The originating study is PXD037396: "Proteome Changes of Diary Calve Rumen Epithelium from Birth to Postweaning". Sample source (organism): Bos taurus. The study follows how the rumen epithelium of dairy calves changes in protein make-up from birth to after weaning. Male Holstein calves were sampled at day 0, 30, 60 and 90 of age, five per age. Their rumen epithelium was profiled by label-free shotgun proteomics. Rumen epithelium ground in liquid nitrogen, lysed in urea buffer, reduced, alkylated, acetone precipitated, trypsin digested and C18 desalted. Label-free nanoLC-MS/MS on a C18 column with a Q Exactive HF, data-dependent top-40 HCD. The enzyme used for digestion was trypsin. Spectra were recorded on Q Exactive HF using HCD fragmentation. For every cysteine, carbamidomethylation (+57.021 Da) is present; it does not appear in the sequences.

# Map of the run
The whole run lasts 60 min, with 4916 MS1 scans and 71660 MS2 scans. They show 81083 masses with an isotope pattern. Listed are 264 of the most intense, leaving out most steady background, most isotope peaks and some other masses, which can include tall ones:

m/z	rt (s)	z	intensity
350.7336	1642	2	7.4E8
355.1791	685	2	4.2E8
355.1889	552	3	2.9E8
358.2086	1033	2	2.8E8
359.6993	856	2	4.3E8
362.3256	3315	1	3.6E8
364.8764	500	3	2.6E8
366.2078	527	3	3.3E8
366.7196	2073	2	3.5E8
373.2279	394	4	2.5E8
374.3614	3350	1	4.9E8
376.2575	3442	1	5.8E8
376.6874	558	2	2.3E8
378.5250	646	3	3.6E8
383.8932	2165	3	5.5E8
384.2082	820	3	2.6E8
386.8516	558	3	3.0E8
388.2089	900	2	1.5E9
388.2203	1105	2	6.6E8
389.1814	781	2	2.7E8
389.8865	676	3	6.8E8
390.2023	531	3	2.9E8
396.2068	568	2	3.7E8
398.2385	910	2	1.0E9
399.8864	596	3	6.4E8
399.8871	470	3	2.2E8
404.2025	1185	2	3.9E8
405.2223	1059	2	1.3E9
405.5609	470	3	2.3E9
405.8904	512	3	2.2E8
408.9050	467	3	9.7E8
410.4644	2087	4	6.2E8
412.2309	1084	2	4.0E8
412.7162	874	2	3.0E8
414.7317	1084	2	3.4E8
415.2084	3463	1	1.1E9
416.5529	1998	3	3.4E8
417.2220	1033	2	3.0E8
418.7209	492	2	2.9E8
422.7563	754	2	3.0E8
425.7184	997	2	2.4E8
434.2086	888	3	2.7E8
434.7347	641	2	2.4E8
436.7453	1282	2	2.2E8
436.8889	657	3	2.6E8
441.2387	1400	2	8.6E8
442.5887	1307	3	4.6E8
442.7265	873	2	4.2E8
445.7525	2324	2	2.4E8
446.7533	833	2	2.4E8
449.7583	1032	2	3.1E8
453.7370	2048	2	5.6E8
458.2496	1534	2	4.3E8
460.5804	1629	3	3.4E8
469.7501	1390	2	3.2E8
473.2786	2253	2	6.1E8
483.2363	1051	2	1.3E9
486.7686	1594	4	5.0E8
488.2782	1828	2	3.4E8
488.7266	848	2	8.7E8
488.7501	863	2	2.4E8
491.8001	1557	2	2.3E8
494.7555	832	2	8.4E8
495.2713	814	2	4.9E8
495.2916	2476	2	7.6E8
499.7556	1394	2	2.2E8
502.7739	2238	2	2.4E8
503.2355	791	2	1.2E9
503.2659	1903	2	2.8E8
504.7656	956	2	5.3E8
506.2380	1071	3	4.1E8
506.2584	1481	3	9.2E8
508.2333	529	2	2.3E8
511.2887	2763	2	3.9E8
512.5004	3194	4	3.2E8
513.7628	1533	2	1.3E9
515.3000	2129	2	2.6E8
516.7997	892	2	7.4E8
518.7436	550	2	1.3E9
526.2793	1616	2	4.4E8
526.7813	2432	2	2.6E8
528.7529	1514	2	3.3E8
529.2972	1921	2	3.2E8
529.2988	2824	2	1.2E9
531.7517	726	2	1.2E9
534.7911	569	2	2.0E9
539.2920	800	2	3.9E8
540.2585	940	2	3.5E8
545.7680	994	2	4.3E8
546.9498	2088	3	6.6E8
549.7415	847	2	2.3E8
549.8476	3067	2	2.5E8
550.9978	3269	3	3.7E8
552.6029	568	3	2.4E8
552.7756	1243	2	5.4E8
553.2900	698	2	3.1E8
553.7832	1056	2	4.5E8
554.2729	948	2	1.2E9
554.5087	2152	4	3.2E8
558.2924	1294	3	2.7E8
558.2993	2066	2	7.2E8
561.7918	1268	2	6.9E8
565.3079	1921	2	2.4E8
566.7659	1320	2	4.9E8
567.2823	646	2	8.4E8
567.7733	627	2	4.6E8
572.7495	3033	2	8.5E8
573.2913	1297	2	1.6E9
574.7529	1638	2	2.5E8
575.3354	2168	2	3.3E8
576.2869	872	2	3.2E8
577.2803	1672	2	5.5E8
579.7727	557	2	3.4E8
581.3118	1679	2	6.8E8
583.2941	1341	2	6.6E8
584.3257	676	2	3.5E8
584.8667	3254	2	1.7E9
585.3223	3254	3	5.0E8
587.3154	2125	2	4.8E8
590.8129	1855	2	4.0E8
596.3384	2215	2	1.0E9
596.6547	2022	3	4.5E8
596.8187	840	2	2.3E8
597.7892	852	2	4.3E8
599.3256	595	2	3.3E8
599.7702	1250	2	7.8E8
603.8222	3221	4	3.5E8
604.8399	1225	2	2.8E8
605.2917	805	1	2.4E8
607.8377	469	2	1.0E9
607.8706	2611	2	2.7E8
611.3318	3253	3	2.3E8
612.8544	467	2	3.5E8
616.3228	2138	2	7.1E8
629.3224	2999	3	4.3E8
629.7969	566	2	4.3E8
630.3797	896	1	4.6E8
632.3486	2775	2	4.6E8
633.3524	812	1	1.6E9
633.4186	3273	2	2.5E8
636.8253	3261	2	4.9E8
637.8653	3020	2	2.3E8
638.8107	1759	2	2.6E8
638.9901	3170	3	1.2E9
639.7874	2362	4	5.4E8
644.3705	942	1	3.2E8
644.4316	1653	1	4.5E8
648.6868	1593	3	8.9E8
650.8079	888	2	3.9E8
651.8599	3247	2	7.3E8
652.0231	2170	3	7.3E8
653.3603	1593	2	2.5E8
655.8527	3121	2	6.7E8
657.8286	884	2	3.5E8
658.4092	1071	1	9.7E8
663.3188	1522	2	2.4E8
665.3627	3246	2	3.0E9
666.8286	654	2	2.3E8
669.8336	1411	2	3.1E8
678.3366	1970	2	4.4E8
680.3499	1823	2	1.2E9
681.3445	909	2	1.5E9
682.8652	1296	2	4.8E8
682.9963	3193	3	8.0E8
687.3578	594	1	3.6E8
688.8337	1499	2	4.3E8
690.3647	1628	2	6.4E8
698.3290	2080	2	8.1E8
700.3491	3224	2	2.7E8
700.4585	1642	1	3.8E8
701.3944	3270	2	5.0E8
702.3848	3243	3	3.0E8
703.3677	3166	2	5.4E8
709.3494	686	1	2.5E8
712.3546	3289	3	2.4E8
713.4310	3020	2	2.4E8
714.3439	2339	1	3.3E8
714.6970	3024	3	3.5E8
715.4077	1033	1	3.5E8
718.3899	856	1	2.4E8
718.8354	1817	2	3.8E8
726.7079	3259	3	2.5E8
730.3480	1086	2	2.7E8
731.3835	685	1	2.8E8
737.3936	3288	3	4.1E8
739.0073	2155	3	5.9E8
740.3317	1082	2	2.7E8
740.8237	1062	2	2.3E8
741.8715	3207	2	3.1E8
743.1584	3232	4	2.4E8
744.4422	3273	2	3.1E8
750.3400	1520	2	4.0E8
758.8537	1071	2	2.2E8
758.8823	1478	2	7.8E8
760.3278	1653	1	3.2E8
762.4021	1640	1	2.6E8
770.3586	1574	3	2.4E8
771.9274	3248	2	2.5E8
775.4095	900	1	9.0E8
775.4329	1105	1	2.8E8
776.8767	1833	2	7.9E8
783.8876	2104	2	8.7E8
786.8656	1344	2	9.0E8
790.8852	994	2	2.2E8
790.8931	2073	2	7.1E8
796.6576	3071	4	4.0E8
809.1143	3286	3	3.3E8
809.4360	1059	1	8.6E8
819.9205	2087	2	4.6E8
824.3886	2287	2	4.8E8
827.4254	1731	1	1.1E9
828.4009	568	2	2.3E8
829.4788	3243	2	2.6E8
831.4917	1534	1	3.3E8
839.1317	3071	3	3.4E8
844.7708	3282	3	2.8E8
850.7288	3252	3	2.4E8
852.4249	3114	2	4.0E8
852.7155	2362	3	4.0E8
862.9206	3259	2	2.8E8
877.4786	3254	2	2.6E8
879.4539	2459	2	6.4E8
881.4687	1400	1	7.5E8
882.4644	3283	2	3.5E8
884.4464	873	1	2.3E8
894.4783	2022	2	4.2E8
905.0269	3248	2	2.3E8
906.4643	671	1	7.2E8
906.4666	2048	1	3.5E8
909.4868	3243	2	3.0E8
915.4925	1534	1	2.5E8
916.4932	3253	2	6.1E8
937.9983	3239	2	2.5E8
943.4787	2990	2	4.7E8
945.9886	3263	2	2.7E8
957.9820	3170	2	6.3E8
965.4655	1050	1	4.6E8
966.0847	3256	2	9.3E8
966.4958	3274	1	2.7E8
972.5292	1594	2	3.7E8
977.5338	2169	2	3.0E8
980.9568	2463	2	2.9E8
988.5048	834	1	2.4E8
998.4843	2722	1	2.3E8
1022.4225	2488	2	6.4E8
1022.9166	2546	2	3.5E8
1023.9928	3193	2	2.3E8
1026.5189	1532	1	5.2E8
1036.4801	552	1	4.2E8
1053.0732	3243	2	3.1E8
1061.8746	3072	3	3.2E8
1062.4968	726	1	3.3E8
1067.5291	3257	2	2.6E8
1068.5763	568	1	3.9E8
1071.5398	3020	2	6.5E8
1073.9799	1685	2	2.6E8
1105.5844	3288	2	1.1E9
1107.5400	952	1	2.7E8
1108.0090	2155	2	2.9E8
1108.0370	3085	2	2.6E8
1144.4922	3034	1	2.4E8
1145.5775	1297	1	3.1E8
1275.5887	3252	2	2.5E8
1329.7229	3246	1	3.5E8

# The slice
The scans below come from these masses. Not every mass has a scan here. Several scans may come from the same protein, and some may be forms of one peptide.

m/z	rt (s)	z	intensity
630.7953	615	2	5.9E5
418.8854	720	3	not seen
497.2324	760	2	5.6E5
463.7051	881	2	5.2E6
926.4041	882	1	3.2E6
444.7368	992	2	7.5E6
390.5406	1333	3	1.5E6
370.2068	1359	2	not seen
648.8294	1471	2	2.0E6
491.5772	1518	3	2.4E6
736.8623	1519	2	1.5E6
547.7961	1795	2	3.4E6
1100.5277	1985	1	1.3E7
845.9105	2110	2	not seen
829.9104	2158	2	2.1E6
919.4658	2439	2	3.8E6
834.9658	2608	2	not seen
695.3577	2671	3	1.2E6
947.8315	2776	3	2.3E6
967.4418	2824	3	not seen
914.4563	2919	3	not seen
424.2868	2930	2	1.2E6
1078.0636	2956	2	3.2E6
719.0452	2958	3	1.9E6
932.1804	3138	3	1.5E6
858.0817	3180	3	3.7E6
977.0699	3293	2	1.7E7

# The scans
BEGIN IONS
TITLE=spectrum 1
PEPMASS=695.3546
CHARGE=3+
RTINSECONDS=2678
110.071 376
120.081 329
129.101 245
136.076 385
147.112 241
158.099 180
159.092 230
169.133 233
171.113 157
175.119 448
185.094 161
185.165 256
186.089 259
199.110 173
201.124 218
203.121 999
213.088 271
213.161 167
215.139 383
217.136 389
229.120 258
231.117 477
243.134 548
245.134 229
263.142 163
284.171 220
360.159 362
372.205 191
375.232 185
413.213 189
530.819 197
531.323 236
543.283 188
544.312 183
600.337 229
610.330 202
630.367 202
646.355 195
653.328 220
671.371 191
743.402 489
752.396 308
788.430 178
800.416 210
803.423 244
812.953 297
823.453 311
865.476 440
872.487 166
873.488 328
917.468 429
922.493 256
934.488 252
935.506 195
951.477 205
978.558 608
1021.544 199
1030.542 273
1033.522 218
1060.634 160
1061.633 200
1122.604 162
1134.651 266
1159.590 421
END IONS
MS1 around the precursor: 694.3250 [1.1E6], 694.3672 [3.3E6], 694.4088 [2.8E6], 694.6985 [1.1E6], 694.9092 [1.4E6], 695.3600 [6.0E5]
Proposed peptide: no confident match

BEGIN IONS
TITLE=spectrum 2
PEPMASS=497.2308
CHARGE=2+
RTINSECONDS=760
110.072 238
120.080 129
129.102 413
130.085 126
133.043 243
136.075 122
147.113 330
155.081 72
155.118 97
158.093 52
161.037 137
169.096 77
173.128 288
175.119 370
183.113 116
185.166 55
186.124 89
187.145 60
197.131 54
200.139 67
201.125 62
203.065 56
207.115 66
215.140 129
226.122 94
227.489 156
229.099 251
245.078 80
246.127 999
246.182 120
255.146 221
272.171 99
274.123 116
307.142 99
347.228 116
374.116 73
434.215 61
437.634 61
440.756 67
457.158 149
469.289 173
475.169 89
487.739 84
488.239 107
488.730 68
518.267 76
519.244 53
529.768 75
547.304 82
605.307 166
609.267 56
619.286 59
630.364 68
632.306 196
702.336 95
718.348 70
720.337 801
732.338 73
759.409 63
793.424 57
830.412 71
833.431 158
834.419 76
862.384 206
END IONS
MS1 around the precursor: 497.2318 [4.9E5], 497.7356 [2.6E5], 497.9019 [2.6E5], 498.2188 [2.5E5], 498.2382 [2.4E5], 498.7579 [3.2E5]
Proposed peptide: CLDEETVK (99%)
Protein: Polyunsaturated fatty acid lipoxygenase ALOX15 (ALOX15B, F1MXW0)
Fragment matches: y1-H2O (129.102), y1-NH3 (130.085), a1 (133.043), y1 (147.113), a2 (246.127), y2 (246.182), b2 (274.123), y3 (347.228), int(DEET) (475.169), y5 (605.307), y6-H2O (702.336), y6 (720.337), y7 (833.431)

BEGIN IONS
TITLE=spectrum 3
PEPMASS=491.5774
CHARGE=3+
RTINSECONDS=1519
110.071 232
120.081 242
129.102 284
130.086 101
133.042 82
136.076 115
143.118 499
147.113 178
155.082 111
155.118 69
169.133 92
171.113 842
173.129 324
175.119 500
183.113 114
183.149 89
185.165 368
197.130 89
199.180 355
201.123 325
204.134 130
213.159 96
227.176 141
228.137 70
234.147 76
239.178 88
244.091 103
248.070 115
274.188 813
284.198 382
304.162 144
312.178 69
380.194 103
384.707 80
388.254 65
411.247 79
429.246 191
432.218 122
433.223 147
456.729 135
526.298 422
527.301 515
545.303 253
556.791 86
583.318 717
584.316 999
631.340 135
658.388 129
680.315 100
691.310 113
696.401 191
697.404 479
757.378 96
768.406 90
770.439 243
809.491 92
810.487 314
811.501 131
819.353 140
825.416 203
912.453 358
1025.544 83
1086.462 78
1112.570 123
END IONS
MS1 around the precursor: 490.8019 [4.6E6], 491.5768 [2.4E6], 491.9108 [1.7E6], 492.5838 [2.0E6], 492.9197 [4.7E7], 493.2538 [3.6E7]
Proposed peptide: LSCSLSGHELDVR (99%)
Protein: Phospholipase A-2-activating protein (PLAA, A7Z055)
Fragment matches: imm(H) (110.071), imm(C(cam)) (133.042), a2 (173.129), y1 (175.119), b2-H2O (183.113), b2 (201.123), y2 (274.188), int(HEL) (380.194), y6^2+ (384.707), y8^2+ (456.729), y10^2+ (556.791), y5 (631.340), y12^2+ (680.315), y6 (768.406), y7 (825.416), y8 (912.453), y9 (1025.544), y10 (1112.570)
Likely also present: AVLLGPPGAGK (2+), giving y1 (147.113), b2 (171.113), y2 (204.134), b3 (284.198), y5 (429.246), y6 (526.298), y7 (583.318), y8 (696.401), y9 (809.491)

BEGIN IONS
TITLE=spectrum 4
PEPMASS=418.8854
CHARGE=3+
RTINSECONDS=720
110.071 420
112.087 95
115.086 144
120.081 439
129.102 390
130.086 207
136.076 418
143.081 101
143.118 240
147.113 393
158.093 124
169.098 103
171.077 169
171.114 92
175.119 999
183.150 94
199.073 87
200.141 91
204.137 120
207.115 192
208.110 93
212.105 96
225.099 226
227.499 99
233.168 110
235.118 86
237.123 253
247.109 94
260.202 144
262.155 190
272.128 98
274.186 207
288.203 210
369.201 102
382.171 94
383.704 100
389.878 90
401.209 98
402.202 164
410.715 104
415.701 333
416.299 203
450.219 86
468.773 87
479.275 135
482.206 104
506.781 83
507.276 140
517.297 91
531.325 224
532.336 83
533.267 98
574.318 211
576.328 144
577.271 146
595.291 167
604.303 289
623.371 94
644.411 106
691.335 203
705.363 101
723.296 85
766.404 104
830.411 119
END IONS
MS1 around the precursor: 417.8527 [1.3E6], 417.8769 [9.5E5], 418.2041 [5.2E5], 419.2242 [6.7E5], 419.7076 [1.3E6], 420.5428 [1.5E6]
Proposed peptide: SHQEELDKLR (99%)
Protein: peptidylprolyl isomerase (FKBP15, A0AAA9TG77)
Fragment matches: imm(H) (110.071), imm(R-NH3) (112.087), y1-NH3 (158.093), y1 (175.119), y3-NH3^2+ (200.141), b2 (225.099), y2 (288.203), y9^3+ (389.878), y3 (416.299), b4 (482.206), y8-H2O^2+ (506.781), y4 (531.325), y5 (644.411)

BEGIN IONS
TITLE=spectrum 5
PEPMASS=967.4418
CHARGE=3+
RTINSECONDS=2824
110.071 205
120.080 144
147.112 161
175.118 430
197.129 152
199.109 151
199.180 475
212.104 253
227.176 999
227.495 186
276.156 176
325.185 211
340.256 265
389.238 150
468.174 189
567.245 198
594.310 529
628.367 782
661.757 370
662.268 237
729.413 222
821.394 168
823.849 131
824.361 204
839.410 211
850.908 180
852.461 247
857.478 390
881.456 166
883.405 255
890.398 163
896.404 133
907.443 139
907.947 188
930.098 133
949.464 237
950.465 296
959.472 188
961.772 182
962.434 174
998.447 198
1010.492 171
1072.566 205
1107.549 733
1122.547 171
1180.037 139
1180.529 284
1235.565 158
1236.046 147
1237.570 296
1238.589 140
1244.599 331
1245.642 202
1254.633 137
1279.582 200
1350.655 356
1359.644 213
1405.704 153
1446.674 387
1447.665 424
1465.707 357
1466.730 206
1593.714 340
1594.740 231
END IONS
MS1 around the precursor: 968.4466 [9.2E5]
Proposed peptide: LTQAQTFDYSEIPNFPESTVPGHAGR with a calcium ion in place of two protons (+37.947 Da); the site is not settled (40%)
Protein: Purine nucleoside phosphorylase (PNP, P55859), if the peptide is right
Fragment matches: imm(H) (110.071), imm(F) (120.080), y1 (175.118), b2-H2O (197.129), y4-NH3^2+ (212.104), b3-H2O (325.185), y6 (594.310), y9 (881.456), precursor-NH3^3+ (961.772), y18^2+ (998.447), y10 (1010.492), y11 (1107.549), y21^2+ (1180.037), y21^2+ M+1 (1180.529), y12 (1254.633), y23^2+ (1279.582), y13-H2O (1350.655), y14 (1465.707)

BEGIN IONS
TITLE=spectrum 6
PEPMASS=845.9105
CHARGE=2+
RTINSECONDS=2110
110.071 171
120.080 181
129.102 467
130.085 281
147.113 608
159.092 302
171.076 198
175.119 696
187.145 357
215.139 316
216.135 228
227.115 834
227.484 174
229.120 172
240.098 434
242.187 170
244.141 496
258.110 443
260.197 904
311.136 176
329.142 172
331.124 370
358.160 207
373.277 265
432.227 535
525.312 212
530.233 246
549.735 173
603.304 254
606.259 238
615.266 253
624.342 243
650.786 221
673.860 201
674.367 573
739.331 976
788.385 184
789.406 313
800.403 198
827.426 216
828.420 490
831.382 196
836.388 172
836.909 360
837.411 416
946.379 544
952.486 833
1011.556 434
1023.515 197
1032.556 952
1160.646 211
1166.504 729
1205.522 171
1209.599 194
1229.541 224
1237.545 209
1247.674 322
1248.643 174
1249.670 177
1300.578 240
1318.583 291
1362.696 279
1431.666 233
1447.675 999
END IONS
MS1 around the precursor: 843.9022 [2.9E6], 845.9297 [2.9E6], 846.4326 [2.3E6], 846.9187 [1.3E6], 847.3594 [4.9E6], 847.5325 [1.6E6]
Proposed peptide: SRPLAPSAGDAWFCR (99%)
Protein: Polyunsaturated fatty acid lipoxygenase ALOX15 (ALOX15B, F1MXW0)
Fragment matches: imm(F) (120.080), imm(W) (159.092), y1 (175.119), b2-NH3 (227.115), b2 (244.141), int(SAGD) (331.124), b5 (525.312), y5 (739.331), precursor-H2O^2+ (836.909), precursor-H2O^2+ M+1 (837.411), b10 (952.486), b11 (1023.515), y10 (1166.504), b12 (1209.599), y11 (1237.545), y13 (1447.675)

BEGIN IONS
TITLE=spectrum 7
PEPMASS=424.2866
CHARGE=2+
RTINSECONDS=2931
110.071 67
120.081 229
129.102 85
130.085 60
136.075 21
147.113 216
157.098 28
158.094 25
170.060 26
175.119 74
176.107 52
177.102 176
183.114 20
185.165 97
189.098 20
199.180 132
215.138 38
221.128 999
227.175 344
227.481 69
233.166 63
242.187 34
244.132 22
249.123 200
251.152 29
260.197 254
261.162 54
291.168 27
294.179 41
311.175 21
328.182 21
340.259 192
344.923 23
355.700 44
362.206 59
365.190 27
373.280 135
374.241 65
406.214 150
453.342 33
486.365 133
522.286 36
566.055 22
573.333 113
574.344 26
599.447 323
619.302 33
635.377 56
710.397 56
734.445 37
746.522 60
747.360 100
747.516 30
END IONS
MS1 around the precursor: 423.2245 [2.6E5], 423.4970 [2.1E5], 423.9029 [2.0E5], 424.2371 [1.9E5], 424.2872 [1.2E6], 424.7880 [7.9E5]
Proposed peptide: TFLIIIK (98%)
Protein: 3-hydroxyisobutyryl-CoA hydrolase, mitochondrial (HIBCH, Q2HJ73)
Fragment matches: imm(F) (120.081), y1-H2O (129.102), y1-NH3 (130.085), y1 (147.113), int(LI-CO) (199.180), a2 (221.128), int(LI) (227.175), int(FL-CO) (233.166), y2-H2O (242.187), b2 (249.123), y2 (260.197), int(FL) (261.162), int(LII) (340.259), b3 (362.206), y3 (373.280), int(FLI) (374.241), int(LIII) (453.342), y4 (486.365), y5 (599.447), y6 (746.522)

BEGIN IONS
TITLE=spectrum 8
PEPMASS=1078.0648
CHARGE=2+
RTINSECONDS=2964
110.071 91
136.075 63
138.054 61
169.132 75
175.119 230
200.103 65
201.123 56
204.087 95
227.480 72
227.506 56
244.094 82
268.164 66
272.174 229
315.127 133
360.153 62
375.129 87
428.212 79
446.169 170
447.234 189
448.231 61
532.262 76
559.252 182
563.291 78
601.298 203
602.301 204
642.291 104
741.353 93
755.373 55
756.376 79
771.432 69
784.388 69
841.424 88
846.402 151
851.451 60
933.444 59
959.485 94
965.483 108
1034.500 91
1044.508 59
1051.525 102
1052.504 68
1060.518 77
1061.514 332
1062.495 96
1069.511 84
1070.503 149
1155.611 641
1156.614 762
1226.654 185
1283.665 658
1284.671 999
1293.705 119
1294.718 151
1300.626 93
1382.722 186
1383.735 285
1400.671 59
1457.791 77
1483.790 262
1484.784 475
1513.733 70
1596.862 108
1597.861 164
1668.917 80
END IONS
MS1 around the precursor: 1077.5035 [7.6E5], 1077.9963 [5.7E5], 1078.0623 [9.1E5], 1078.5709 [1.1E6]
Proposed peptide: IMDQALTVGAPVIGLNDSGGAR (99%)
Protein: Propionyl-CoA carboxylase beta chain, mitochondrial (PCCB, Q2TBR0)
Fragment matches: y1 (175.119), int(APV) (268.164), int(DQA) (315.127), b3 (360.153), int(MDQ) (375.129), int(DQAL) (428.212), int(MDQA) (446.169), y5 (447.234), b5 (559.252), b7-H2O (755.373), y9 (846.402), y10 (959.485), y12 (1155.611), y12 M+1 (1156.614), y13 (1226.654), y14 (1283.665), y14 M+1 (1284.671), y15 (1382.722), y15 M+1 (1383.735), y16 (1483.790), y17 (1596.862), y17 M+1 (1597.861)

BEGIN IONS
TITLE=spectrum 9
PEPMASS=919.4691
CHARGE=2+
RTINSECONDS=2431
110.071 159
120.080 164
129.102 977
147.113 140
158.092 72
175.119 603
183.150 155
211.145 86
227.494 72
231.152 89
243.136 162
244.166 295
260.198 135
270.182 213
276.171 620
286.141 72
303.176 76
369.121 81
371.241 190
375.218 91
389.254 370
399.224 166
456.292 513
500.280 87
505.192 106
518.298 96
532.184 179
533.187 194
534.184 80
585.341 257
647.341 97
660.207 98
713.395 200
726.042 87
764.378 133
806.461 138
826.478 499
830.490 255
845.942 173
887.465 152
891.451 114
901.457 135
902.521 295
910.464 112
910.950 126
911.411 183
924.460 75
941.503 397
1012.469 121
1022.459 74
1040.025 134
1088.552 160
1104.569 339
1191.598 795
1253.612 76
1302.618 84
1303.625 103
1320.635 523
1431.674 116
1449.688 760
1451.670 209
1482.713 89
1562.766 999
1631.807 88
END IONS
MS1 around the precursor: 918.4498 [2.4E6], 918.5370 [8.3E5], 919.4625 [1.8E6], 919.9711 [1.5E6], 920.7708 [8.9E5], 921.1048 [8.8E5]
Proposed peptide: FKLEESYDLQEPLAR (99%)
Protein: Leukocyte elastase inhibitor (SERPINB1, Q1JPB0)
Fragment matches: imm(F) (120.080), y1-NH3 (158.092), y1 (175.119), int(PL-CO) (183.150), int(PL) (211.145), int(LE) (243.136), b2 (276.171), b3-H2O (371.241), b3 (389.254), y4 (456.292), b4-H2O (500.280), b4 (518.298), y5 (585.341), b5 (647.341), y6 (713.395), y7 (826.478), y14^2+ (845.942), precursor-H2O^2+ (910.464), precursor-NH3^2+ (910.950), y8 (941.503), b8 (1012.469), y9 (1104.569), y10 (1191.598), b10 (1253.612), y11-H2O (1302.618), y11-NH3 (1303.625), y11 (1320.635), y12-H2O (1431.674), y12 (1449.688), y13 (1562.766)

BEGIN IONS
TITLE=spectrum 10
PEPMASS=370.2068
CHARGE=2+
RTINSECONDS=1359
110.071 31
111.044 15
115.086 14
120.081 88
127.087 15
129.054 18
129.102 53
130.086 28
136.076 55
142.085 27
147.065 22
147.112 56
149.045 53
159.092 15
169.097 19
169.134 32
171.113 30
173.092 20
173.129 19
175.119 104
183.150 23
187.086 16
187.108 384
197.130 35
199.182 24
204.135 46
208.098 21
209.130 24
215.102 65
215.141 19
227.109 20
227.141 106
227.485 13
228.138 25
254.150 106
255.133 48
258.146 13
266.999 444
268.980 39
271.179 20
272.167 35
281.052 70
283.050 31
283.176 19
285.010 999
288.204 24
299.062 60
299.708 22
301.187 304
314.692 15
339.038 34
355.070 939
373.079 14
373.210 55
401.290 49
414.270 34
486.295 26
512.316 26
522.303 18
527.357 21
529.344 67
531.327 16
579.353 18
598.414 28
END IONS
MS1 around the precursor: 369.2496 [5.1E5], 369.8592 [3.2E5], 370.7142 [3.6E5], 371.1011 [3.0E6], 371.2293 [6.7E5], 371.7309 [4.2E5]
Proposed peptide: none found

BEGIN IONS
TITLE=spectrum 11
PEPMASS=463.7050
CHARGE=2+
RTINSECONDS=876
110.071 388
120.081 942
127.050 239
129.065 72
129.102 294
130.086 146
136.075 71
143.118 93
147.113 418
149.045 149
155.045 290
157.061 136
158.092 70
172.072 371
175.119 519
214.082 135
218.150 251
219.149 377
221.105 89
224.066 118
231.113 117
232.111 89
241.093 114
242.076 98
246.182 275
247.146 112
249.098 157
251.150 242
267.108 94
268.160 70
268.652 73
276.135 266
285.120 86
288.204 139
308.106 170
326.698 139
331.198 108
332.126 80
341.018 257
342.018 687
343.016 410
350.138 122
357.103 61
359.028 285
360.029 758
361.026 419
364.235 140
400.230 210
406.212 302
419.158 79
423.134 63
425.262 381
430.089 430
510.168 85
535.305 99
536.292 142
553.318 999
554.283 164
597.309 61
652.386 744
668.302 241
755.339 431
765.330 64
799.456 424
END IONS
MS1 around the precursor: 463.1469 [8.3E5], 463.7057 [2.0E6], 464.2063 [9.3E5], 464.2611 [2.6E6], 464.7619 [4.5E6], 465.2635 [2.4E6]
Proposed peptide: GNSDFCVK (99%)
Protein: Adenosylhomocysteinase 3 (AHCYL2, A6QLP2)
Fragment matches: imm(F) (120.081), y1-H2O (129.102), y1-NH3 (130.086), y1 (147.113), b2-NH3 (155.045), b2 (172.072), b3-H2O (241.093), b3-NH3 (242.076), y2 (246.182), b4-NH3 (357.103), y3 (406.212), int(DFC) (423.134), int(SDFC) (510.168), y5 (668.302), y6 (755.339)

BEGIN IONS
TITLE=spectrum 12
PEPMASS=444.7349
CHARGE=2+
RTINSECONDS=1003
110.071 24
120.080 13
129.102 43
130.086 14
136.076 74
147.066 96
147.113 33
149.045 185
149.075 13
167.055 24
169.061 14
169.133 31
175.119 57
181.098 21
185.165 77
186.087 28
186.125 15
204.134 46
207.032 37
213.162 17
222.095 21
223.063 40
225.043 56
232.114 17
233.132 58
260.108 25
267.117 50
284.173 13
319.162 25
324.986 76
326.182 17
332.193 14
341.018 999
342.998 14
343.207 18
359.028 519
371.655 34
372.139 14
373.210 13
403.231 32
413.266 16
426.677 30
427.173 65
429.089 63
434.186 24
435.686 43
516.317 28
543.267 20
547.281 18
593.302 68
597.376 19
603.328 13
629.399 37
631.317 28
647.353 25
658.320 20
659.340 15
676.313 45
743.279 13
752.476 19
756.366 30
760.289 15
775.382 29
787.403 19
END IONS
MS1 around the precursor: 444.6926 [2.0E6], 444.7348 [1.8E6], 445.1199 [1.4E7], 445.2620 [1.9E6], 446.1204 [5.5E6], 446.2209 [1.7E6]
Proposed peptide: IGDTPMVR (35%) / IYHRDGK (5%)
More than one peptide fits the precursor and some of the fragments.
Protein: Cystathionine beta-synthase (CBS, A0A3Q1LSY7), if the peptide is right
Fragment matches, assuming the first: y1 (175.119), y5 (603.328), y7 (775.382)

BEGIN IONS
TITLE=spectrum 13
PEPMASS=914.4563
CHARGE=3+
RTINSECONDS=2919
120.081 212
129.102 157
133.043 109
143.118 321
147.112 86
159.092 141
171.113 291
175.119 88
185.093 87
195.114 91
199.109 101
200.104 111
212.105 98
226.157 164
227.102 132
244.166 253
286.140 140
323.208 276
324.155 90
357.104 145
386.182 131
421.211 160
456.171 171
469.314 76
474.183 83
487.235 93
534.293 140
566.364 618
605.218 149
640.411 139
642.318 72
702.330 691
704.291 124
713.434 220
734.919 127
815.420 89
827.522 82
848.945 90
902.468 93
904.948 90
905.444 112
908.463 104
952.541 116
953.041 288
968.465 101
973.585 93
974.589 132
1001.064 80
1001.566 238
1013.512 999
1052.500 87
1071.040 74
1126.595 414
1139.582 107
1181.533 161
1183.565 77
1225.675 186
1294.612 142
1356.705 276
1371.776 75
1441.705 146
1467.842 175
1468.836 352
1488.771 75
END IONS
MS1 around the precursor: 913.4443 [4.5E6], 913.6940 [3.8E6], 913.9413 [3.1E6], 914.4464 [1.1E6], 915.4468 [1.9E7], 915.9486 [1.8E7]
Proposed peptide: VATPVDWKNGDSVM(ox)VLPTIPEEEAK (90%)
Protein: Peroxiredoxin-6 (PRDX6, O77834)
Fragment matches: y1-H2O (129.102), a2 (143.118), y1 (147.112), imm(W) (159.092), b2 (171.113), a3 (244.166), y6 (702.330), y7 (815.420), b17-NH3^2+ (904.948), b17-NH3^2+ M+1 (905.444), precursor-H2O^3+ (908.463), y9 (1013.512), y19-H2O^2+ (1071.040), y10 (1126.595), b11 (1183.565), y11 (1225.675)

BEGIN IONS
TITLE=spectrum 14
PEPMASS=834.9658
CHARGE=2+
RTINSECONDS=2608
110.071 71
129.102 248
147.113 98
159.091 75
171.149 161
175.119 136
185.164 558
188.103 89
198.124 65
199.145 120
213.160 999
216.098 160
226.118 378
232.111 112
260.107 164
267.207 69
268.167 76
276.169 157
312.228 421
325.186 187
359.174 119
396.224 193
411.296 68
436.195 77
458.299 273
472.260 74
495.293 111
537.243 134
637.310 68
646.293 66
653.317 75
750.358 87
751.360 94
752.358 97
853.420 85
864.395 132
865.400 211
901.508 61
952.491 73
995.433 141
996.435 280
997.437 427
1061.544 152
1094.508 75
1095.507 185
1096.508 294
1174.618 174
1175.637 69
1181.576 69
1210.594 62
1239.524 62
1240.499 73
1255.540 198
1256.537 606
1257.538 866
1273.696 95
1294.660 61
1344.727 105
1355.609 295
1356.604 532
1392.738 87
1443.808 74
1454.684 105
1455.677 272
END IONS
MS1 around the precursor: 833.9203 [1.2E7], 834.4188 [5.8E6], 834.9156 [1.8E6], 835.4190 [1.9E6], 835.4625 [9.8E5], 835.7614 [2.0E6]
Proposed peptide: PQVAVICGSGLGGLVNK (90%)
Protein: Purine nucleoside phosphorylase (PNP, P55859)
Fragment matches: y1-H2O (129.102), y1 (147.113), a2 (198.124), b2 (226.118), b3 (325.186), b4 (396.224), b5 (495.293), y10 (901.508), y11 (1061.544), y12 (1174.618), y13 (1273.696), y14 (1344.727), y15 (1443.808)

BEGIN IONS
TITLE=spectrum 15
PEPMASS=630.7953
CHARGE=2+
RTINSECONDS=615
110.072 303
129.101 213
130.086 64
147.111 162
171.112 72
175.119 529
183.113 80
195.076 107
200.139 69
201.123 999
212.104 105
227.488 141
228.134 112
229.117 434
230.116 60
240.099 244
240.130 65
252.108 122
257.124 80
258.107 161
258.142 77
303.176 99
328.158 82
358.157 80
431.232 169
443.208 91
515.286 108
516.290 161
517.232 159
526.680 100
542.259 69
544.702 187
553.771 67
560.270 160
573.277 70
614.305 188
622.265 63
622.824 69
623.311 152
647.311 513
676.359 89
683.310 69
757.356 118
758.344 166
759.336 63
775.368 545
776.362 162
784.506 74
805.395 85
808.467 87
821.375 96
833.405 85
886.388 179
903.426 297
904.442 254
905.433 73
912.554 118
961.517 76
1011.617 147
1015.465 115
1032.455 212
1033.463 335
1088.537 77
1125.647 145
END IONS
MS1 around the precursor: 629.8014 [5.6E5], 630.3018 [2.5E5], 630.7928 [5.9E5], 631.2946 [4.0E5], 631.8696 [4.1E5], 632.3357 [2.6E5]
Proposed peptide: DLEQQSEQQR (99%)
Protein: Prefoldin subunit 6 (PFDN6, Q17Q89)
Fragment matches: y1 (175.119), a2 (201.123), b2 (229.117), int(EQ-H2O) (240.099), int(QQ) (257.124), int(EQ) (258.107), y2 (303.176), b3 (358.157), y3 (431.232), y7-H2O^2+ (443.208), y4-H2O (542.259), y4 (560.270), y9^2+ (573.277), y5 (647.311), b6-H2O (683.310), y6-H2O (757.356), y6-NH3 (758.344), y6 (775.368), y7-NH3 (886.388), y7 (903.426), y8 (1032.455)

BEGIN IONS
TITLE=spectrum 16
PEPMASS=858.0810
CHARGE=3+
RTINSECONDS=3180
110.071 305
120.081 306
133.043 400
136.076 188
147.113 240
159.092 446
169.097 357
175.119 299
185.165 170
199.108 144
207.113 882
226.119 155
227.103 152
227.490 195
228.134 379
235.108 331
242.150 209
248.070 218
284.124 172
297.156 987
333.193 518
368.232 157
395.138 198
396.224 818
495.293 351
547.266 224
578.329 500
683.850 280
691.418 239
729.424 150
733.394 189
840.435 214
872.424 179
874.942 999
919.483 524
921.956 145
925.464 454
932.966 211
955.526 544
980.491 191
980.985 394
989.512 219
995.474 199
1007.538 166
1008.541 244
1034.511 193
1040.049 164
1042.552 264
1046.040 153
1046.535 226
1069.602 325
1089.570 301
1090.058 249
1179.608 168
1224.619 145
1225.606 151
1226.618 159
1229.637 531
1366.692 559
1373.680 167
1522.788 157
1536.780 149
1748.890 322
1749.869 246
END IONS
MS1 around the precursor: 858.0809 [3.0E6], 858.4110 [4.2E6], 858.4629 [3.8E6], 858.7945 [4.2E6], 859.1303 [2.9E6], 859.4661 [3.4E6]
Proposed peptide: SFCSLQTPEGVHCLVGFTLTYR (99%)
Protein: Arylamine N-acetyltransferase 1 (NAT1, Q1JPA6)
Fragment matches: imm(H) (110.071), imm(F) (120.081), imm(C(cam)) (133.043), imm(Y) (136.076), y1 (175.119), int(TP) (199.108), a2 (207.113), int(PE) (227.103), b2 (235.108), int(LQ) (242.150), int(CS) (248.070), int(PEG) (284.124), b3 (395.138), y11^2+ (683.850), y12^2+ (733.394), y7-NH3 (840.435), y15^2+ (874.942), y16^2+ (925.464), y17-H2O^2+ (980.491), y17-NH3^2+ (980.985), y17^2+ (989.512), y18^2+ (1046.040), y18^2+ M+1 (1046.535), y9 (1069.602), y19^2+ (1089.570), y10 (1229.637), y11 (1366.692), y13 (1522.788), y15 (1748.890)

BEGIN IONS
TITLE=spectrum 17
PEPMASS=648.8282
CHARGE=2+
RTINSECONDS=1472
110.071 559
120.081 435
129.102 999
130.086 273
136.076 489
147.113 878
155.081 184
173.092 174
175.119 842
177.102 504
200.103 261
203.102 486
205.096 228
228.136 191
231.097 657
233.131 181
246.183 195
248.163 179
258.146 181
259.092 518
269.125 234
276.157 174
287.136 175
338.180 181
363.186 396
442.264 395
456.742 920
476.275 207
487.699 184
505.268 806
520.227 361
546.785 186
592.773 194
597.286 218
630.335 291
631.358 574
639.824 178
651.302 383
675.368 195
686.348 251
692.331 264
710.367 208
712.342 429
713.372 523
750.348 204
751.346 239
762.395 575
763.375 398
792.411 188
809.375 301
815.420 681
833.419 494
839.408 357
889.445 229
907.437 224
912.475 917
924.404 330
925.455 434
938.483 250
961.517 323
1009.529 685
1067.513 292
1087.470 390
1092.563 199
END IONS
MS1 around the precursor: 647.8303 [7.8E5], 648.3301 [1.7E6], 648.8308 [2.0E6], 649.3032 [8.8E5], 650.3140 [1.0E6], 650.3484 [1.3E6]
Proposed peptide: GFMKEEEISVK (99%)
Protein: Cystathionine beta-synthase (CBS, A0A3Q1LSY7)
Fragment matches: imm(F) (120.081), y1-H2O (129.102), y1-NH3 (130.086), y1 (147.113), a2 (177.102), b2 (205.096), y2 (246.183), y9^2+ (546.785), precursor-H2O^2+ (639.824), y7-H2O (815.420), y7 (833.419), y8 (961.517), y9 (1092.563)

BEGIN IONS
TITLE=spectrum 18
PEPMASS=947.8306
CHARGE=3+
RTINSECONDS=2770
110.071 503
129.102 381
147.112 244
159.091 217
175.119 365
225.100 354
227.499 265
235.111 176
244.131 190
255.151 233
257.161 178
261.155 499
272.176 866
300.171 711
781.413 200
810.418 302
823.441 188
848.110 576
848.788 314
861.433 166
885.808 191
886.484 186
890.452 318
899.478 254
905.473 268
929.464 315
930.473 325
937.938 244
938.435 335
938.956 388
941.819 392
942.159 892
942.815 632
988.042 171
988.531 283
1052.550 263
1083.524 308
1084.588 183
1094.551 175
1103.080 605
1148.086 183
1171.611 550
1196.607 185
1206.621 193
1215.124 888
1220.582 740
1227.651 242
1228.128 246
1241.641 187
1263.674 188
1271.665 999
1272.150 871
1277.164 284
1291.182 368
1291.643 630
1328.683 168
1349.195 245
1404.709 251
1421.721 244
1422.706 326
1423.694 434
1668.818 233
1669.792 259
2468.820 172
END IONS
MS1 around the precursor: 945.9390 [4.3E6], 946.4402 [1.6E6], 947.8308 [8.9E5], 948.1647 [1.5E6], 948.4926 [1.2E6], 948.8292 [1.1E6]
Proposed peptide: unknown

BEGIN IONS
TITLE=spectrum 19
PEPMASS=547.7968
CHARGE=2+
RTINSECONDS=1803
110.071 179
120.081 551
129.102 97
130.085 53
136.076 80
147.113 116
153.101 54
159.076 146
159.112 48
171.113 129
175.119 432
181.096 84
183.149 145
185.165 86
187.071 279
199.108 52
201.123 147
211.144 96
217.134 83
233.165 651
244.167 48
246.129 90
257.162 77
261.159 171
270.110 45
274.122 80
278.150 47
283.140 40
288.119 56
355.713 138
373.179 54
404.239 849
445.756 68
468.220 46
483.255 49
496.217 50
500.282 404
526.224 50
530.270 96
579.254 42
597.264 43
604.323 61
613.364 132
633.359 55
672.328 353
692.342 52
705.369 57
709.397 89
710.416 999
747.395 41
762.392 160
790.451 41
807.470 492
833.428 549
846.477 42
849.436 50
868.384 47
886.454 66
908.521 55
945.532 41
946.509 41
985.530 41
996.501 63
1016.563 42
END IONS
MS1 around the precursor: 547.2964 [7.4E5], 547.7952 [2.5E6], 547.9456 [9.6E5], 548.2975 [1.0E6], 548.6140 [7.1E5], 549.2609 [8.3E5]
Proposed peptide: GETPPLPLDR (99%)
Protein: Polyunsaturated fatty acid lipoxygenase ALOX15 (ALOX15B, F1MXW0)
Fragment matches: a2 (159.076), int(TP-CO) (171.113), y1 (175.119), int(TP-H2O) (181.096), int(PL-CO) (183.149), b2 (187.071), int(TP) (199.108), int(PL) (211.144), b3-H2O (270.110), b3 (288.119), y6^2+ (355.713), y7^2+ (404.239), y8-H2O^2+ (445.756), y4-NH3 (483.255), y4 (500.282), y5 (613.364), int(PPLPLD) (633.359), y6 (710.416), y7-NH3 (790.451), y7 (807.470), y8 (908.521)

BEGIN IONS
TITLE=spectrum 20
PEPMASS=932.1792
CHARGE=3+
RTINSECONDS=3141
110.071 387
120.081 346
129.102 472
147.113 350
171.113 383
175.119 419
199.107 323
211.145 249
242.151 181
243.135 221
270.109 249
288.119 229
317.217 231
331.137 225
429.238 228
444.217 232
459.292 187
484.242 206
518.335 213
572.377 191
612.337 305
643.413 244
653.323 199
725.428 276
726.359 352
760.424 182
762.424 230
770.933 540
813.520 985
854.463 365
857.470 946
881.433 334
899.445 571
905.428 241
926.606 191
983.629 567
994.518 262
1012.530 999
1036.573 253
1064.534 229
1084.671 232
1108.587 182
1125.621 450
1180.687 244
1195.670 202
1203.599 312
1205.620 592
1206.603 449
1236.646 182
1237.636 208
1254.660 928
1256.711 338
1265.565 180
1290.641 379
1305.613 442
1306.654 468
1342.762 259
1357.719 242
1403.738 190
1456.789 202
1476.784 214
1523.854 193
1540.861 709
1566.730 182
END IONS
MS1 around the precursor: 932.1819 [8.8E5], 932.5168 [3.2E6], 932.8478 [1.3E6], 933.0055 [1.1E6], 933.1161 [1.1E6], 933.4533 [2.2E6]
Proposed peptide: EGTIKPGDTIIEPTSGNTGIGLALAAAVK (99%)
Protein: Cystathionine beta-synthase (CBS, A0A3Q1LSY7)
Fragment matches: y1-H2O (129.102), y1 (147.113), int(GI) (171.113), int(PT) (199.107), int(GLA) (242.151), int(IE) (243.135), b3-H2O (270.109), b3 (288.119), y3 (317.217), y5 (459.292), int(PGDTI) (484.242), y6 (572.377), y7 (643.413), y17-NH3^2+ (762.424), y17^2+ (770.933), y9 (813.520), b9-H2O (881.433), b9 (899.445), y10 (926.606), y11 (983.629), b10-H2O (994.518), b10 (1012.530), y12 (1084.671), b11-NH3 (1108.587), b11 (1125.621), y13-H2O (1180.687), b12-H2O (1236.646), b12-NH3 (1237.636), b12 (1254.660), y15 (1342.762), y17-NH3 (1523.854), y17 (1540.861)

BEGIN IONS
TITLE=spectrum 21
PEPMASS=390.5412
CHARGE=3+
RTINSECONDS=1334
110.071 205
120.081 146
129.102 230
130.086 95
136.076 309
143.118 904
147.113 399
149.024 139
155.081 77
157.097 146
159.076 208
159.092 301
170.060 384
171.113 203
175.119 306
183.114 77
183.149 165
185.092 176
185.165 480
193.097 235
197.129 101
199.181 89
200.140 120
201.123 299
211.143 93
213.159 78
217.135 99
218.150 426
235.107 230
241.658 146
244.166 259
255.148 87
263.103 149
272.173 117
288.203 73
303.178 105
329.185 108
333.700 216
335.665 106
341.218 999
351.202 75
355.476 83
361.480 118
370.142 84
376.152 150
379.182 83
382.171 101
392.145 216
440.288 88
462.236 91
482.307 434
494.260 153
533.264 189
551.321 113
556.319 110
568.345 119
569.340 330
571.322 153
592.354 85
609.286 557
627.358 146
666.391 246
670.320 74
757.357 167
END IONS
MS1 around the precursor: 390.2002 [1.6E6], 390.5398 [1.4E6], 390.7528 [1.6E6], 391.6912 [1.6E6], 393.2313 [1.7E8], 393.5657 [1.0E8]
Proposed peptide: WLLSHTEQR (75%)
Protein: Purine nucleoside phosphorylase (PNP, P55859), if the peptide is right
Fragment matches: imm(H) (110.071), imm(W) (159.092), y1 (175.119), a2 (272.173), y2 (303.178), y5^2+ (335.665), y6^2+ (379.182), y4 (533.264), y5 (670.320), y6 (757.357)

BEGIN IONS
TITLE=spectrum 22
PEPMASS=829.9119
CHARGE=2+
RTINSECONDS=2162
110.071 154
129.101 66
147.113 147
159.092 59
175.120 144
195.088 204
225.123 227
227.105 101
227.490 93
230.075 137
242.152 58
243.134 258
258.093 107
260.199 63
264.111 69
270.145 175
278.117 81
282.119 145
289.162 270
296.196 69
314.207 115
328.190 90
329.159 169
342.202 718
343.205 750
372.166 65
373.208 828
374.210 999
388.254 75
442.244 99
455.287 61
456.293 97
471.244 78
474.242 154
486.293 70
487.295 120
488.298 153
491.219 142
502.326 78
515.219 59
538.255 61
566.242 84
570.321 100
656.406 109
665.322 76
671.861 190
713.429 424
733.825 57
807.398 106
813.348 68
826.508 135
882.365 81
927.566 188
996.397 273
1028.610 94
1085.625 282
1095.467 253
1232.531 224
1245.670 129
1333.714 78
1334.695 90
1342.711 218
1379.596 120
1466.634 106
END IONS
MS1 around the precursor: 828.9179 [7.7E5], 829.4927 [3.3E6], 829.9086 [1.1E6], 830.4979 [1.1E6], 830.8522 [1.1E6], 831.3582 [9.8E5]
Proposed peptide: NDSPCGTTIGPILASR (99%)
Protein: Aspartyl aminopeptidase (DNPEP, Q2HJH1)
Fragment matches: y1 (175.120), b2 (230.075), y9-H2O^2+ (455.287), y6 (656.406), y13^2+ (671.861), y7 (713.429), y8 (826.508), y9 (927.566), y10 (1028.610), y11 (1085.625), y12 (1245.670), y13 (1342.711)

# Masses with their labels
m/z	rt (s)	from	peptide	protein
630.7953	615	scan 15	DLEQQSEQQR	PFDN6
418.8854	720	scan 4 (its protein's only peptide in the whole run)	SHQEELDKLR	FKBP15 (rests on one peptide)
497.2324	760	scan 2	CLDEETVK	ALOX15B
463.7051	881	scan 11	GNSDFCVK	AHCYL2
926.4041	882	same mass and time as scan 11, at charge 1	GNSDFCVK	AHCYL2
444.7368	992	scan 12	IGDTPMVR (only a guess)	CBS, if the peptide is right
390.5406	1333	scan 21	WLLSHTEQR (uncertain)	PNP, if the peptide is right
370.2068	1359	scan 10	unknown	-
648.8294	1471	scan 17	GFMKEEEISVK	CBS
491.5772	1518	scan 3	LSCSLSGHELDVR	PLAA
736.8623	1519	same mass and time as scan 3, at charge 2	LSCSLSGHELDVR	PLAA
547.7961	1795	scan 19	GETPPLPLDR	ALOX15B
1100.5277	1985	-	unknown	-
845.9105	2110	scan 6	SRPLAPSAGDAWFCR	ALOX15B
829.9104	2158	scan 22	NDSPCGTTIGPILASR	DNPEP
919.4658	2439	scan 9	FKLEESYDLQEPLAR	SERPINB1
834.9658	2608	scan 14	PQVAVICGSGLGGLVNK	PNP
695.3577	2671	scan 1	unknown	-
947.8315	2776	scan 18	unknown	-
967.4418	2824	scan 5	LTQAQTFDYSEIPNFPESTVPGHAGR and a calcium ion in place of two protons (+37.947 Da), position not fixed by the fragments (only a guess)	PNP, if the peptide is right
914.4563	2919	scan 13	VATPVDWKNGDSVM(ox)VLPTIPEEEAK	PRDX6
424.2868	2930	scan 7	TFLIIIK	HIBCH
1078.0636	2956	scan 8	IMDQALTVGAPVIGLNDSGGAR	PCCB
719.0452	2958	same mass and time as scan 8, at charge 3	IMDQALTVGAPVIGLNDSGGAR	PCCB
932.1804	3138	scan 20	EGTIKPGDTIIEPTSGNTGIGLALAAAVK	CBS
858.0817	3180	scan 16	SFCSLQTPEGVHCLVGFTLTYR	NAT1
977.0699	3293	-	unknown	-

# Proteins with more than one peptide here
- Scans 2, 6 and 19: 3 peptides of Polyunsaturated fatty acid lipoxygenase ALOX15 (ALOX15B, F1MXW0). These scans cover residues 31-40, 77-91 and 162-169 of its 677 residues.
- Scans 17 and 20: 2 peptides of Cystathionine beta-synthase (CBS, A0A3Q1LSY7). These scans cover residues 160-188 and 422-432 of its 596 residues. Scan 12 may belong here too.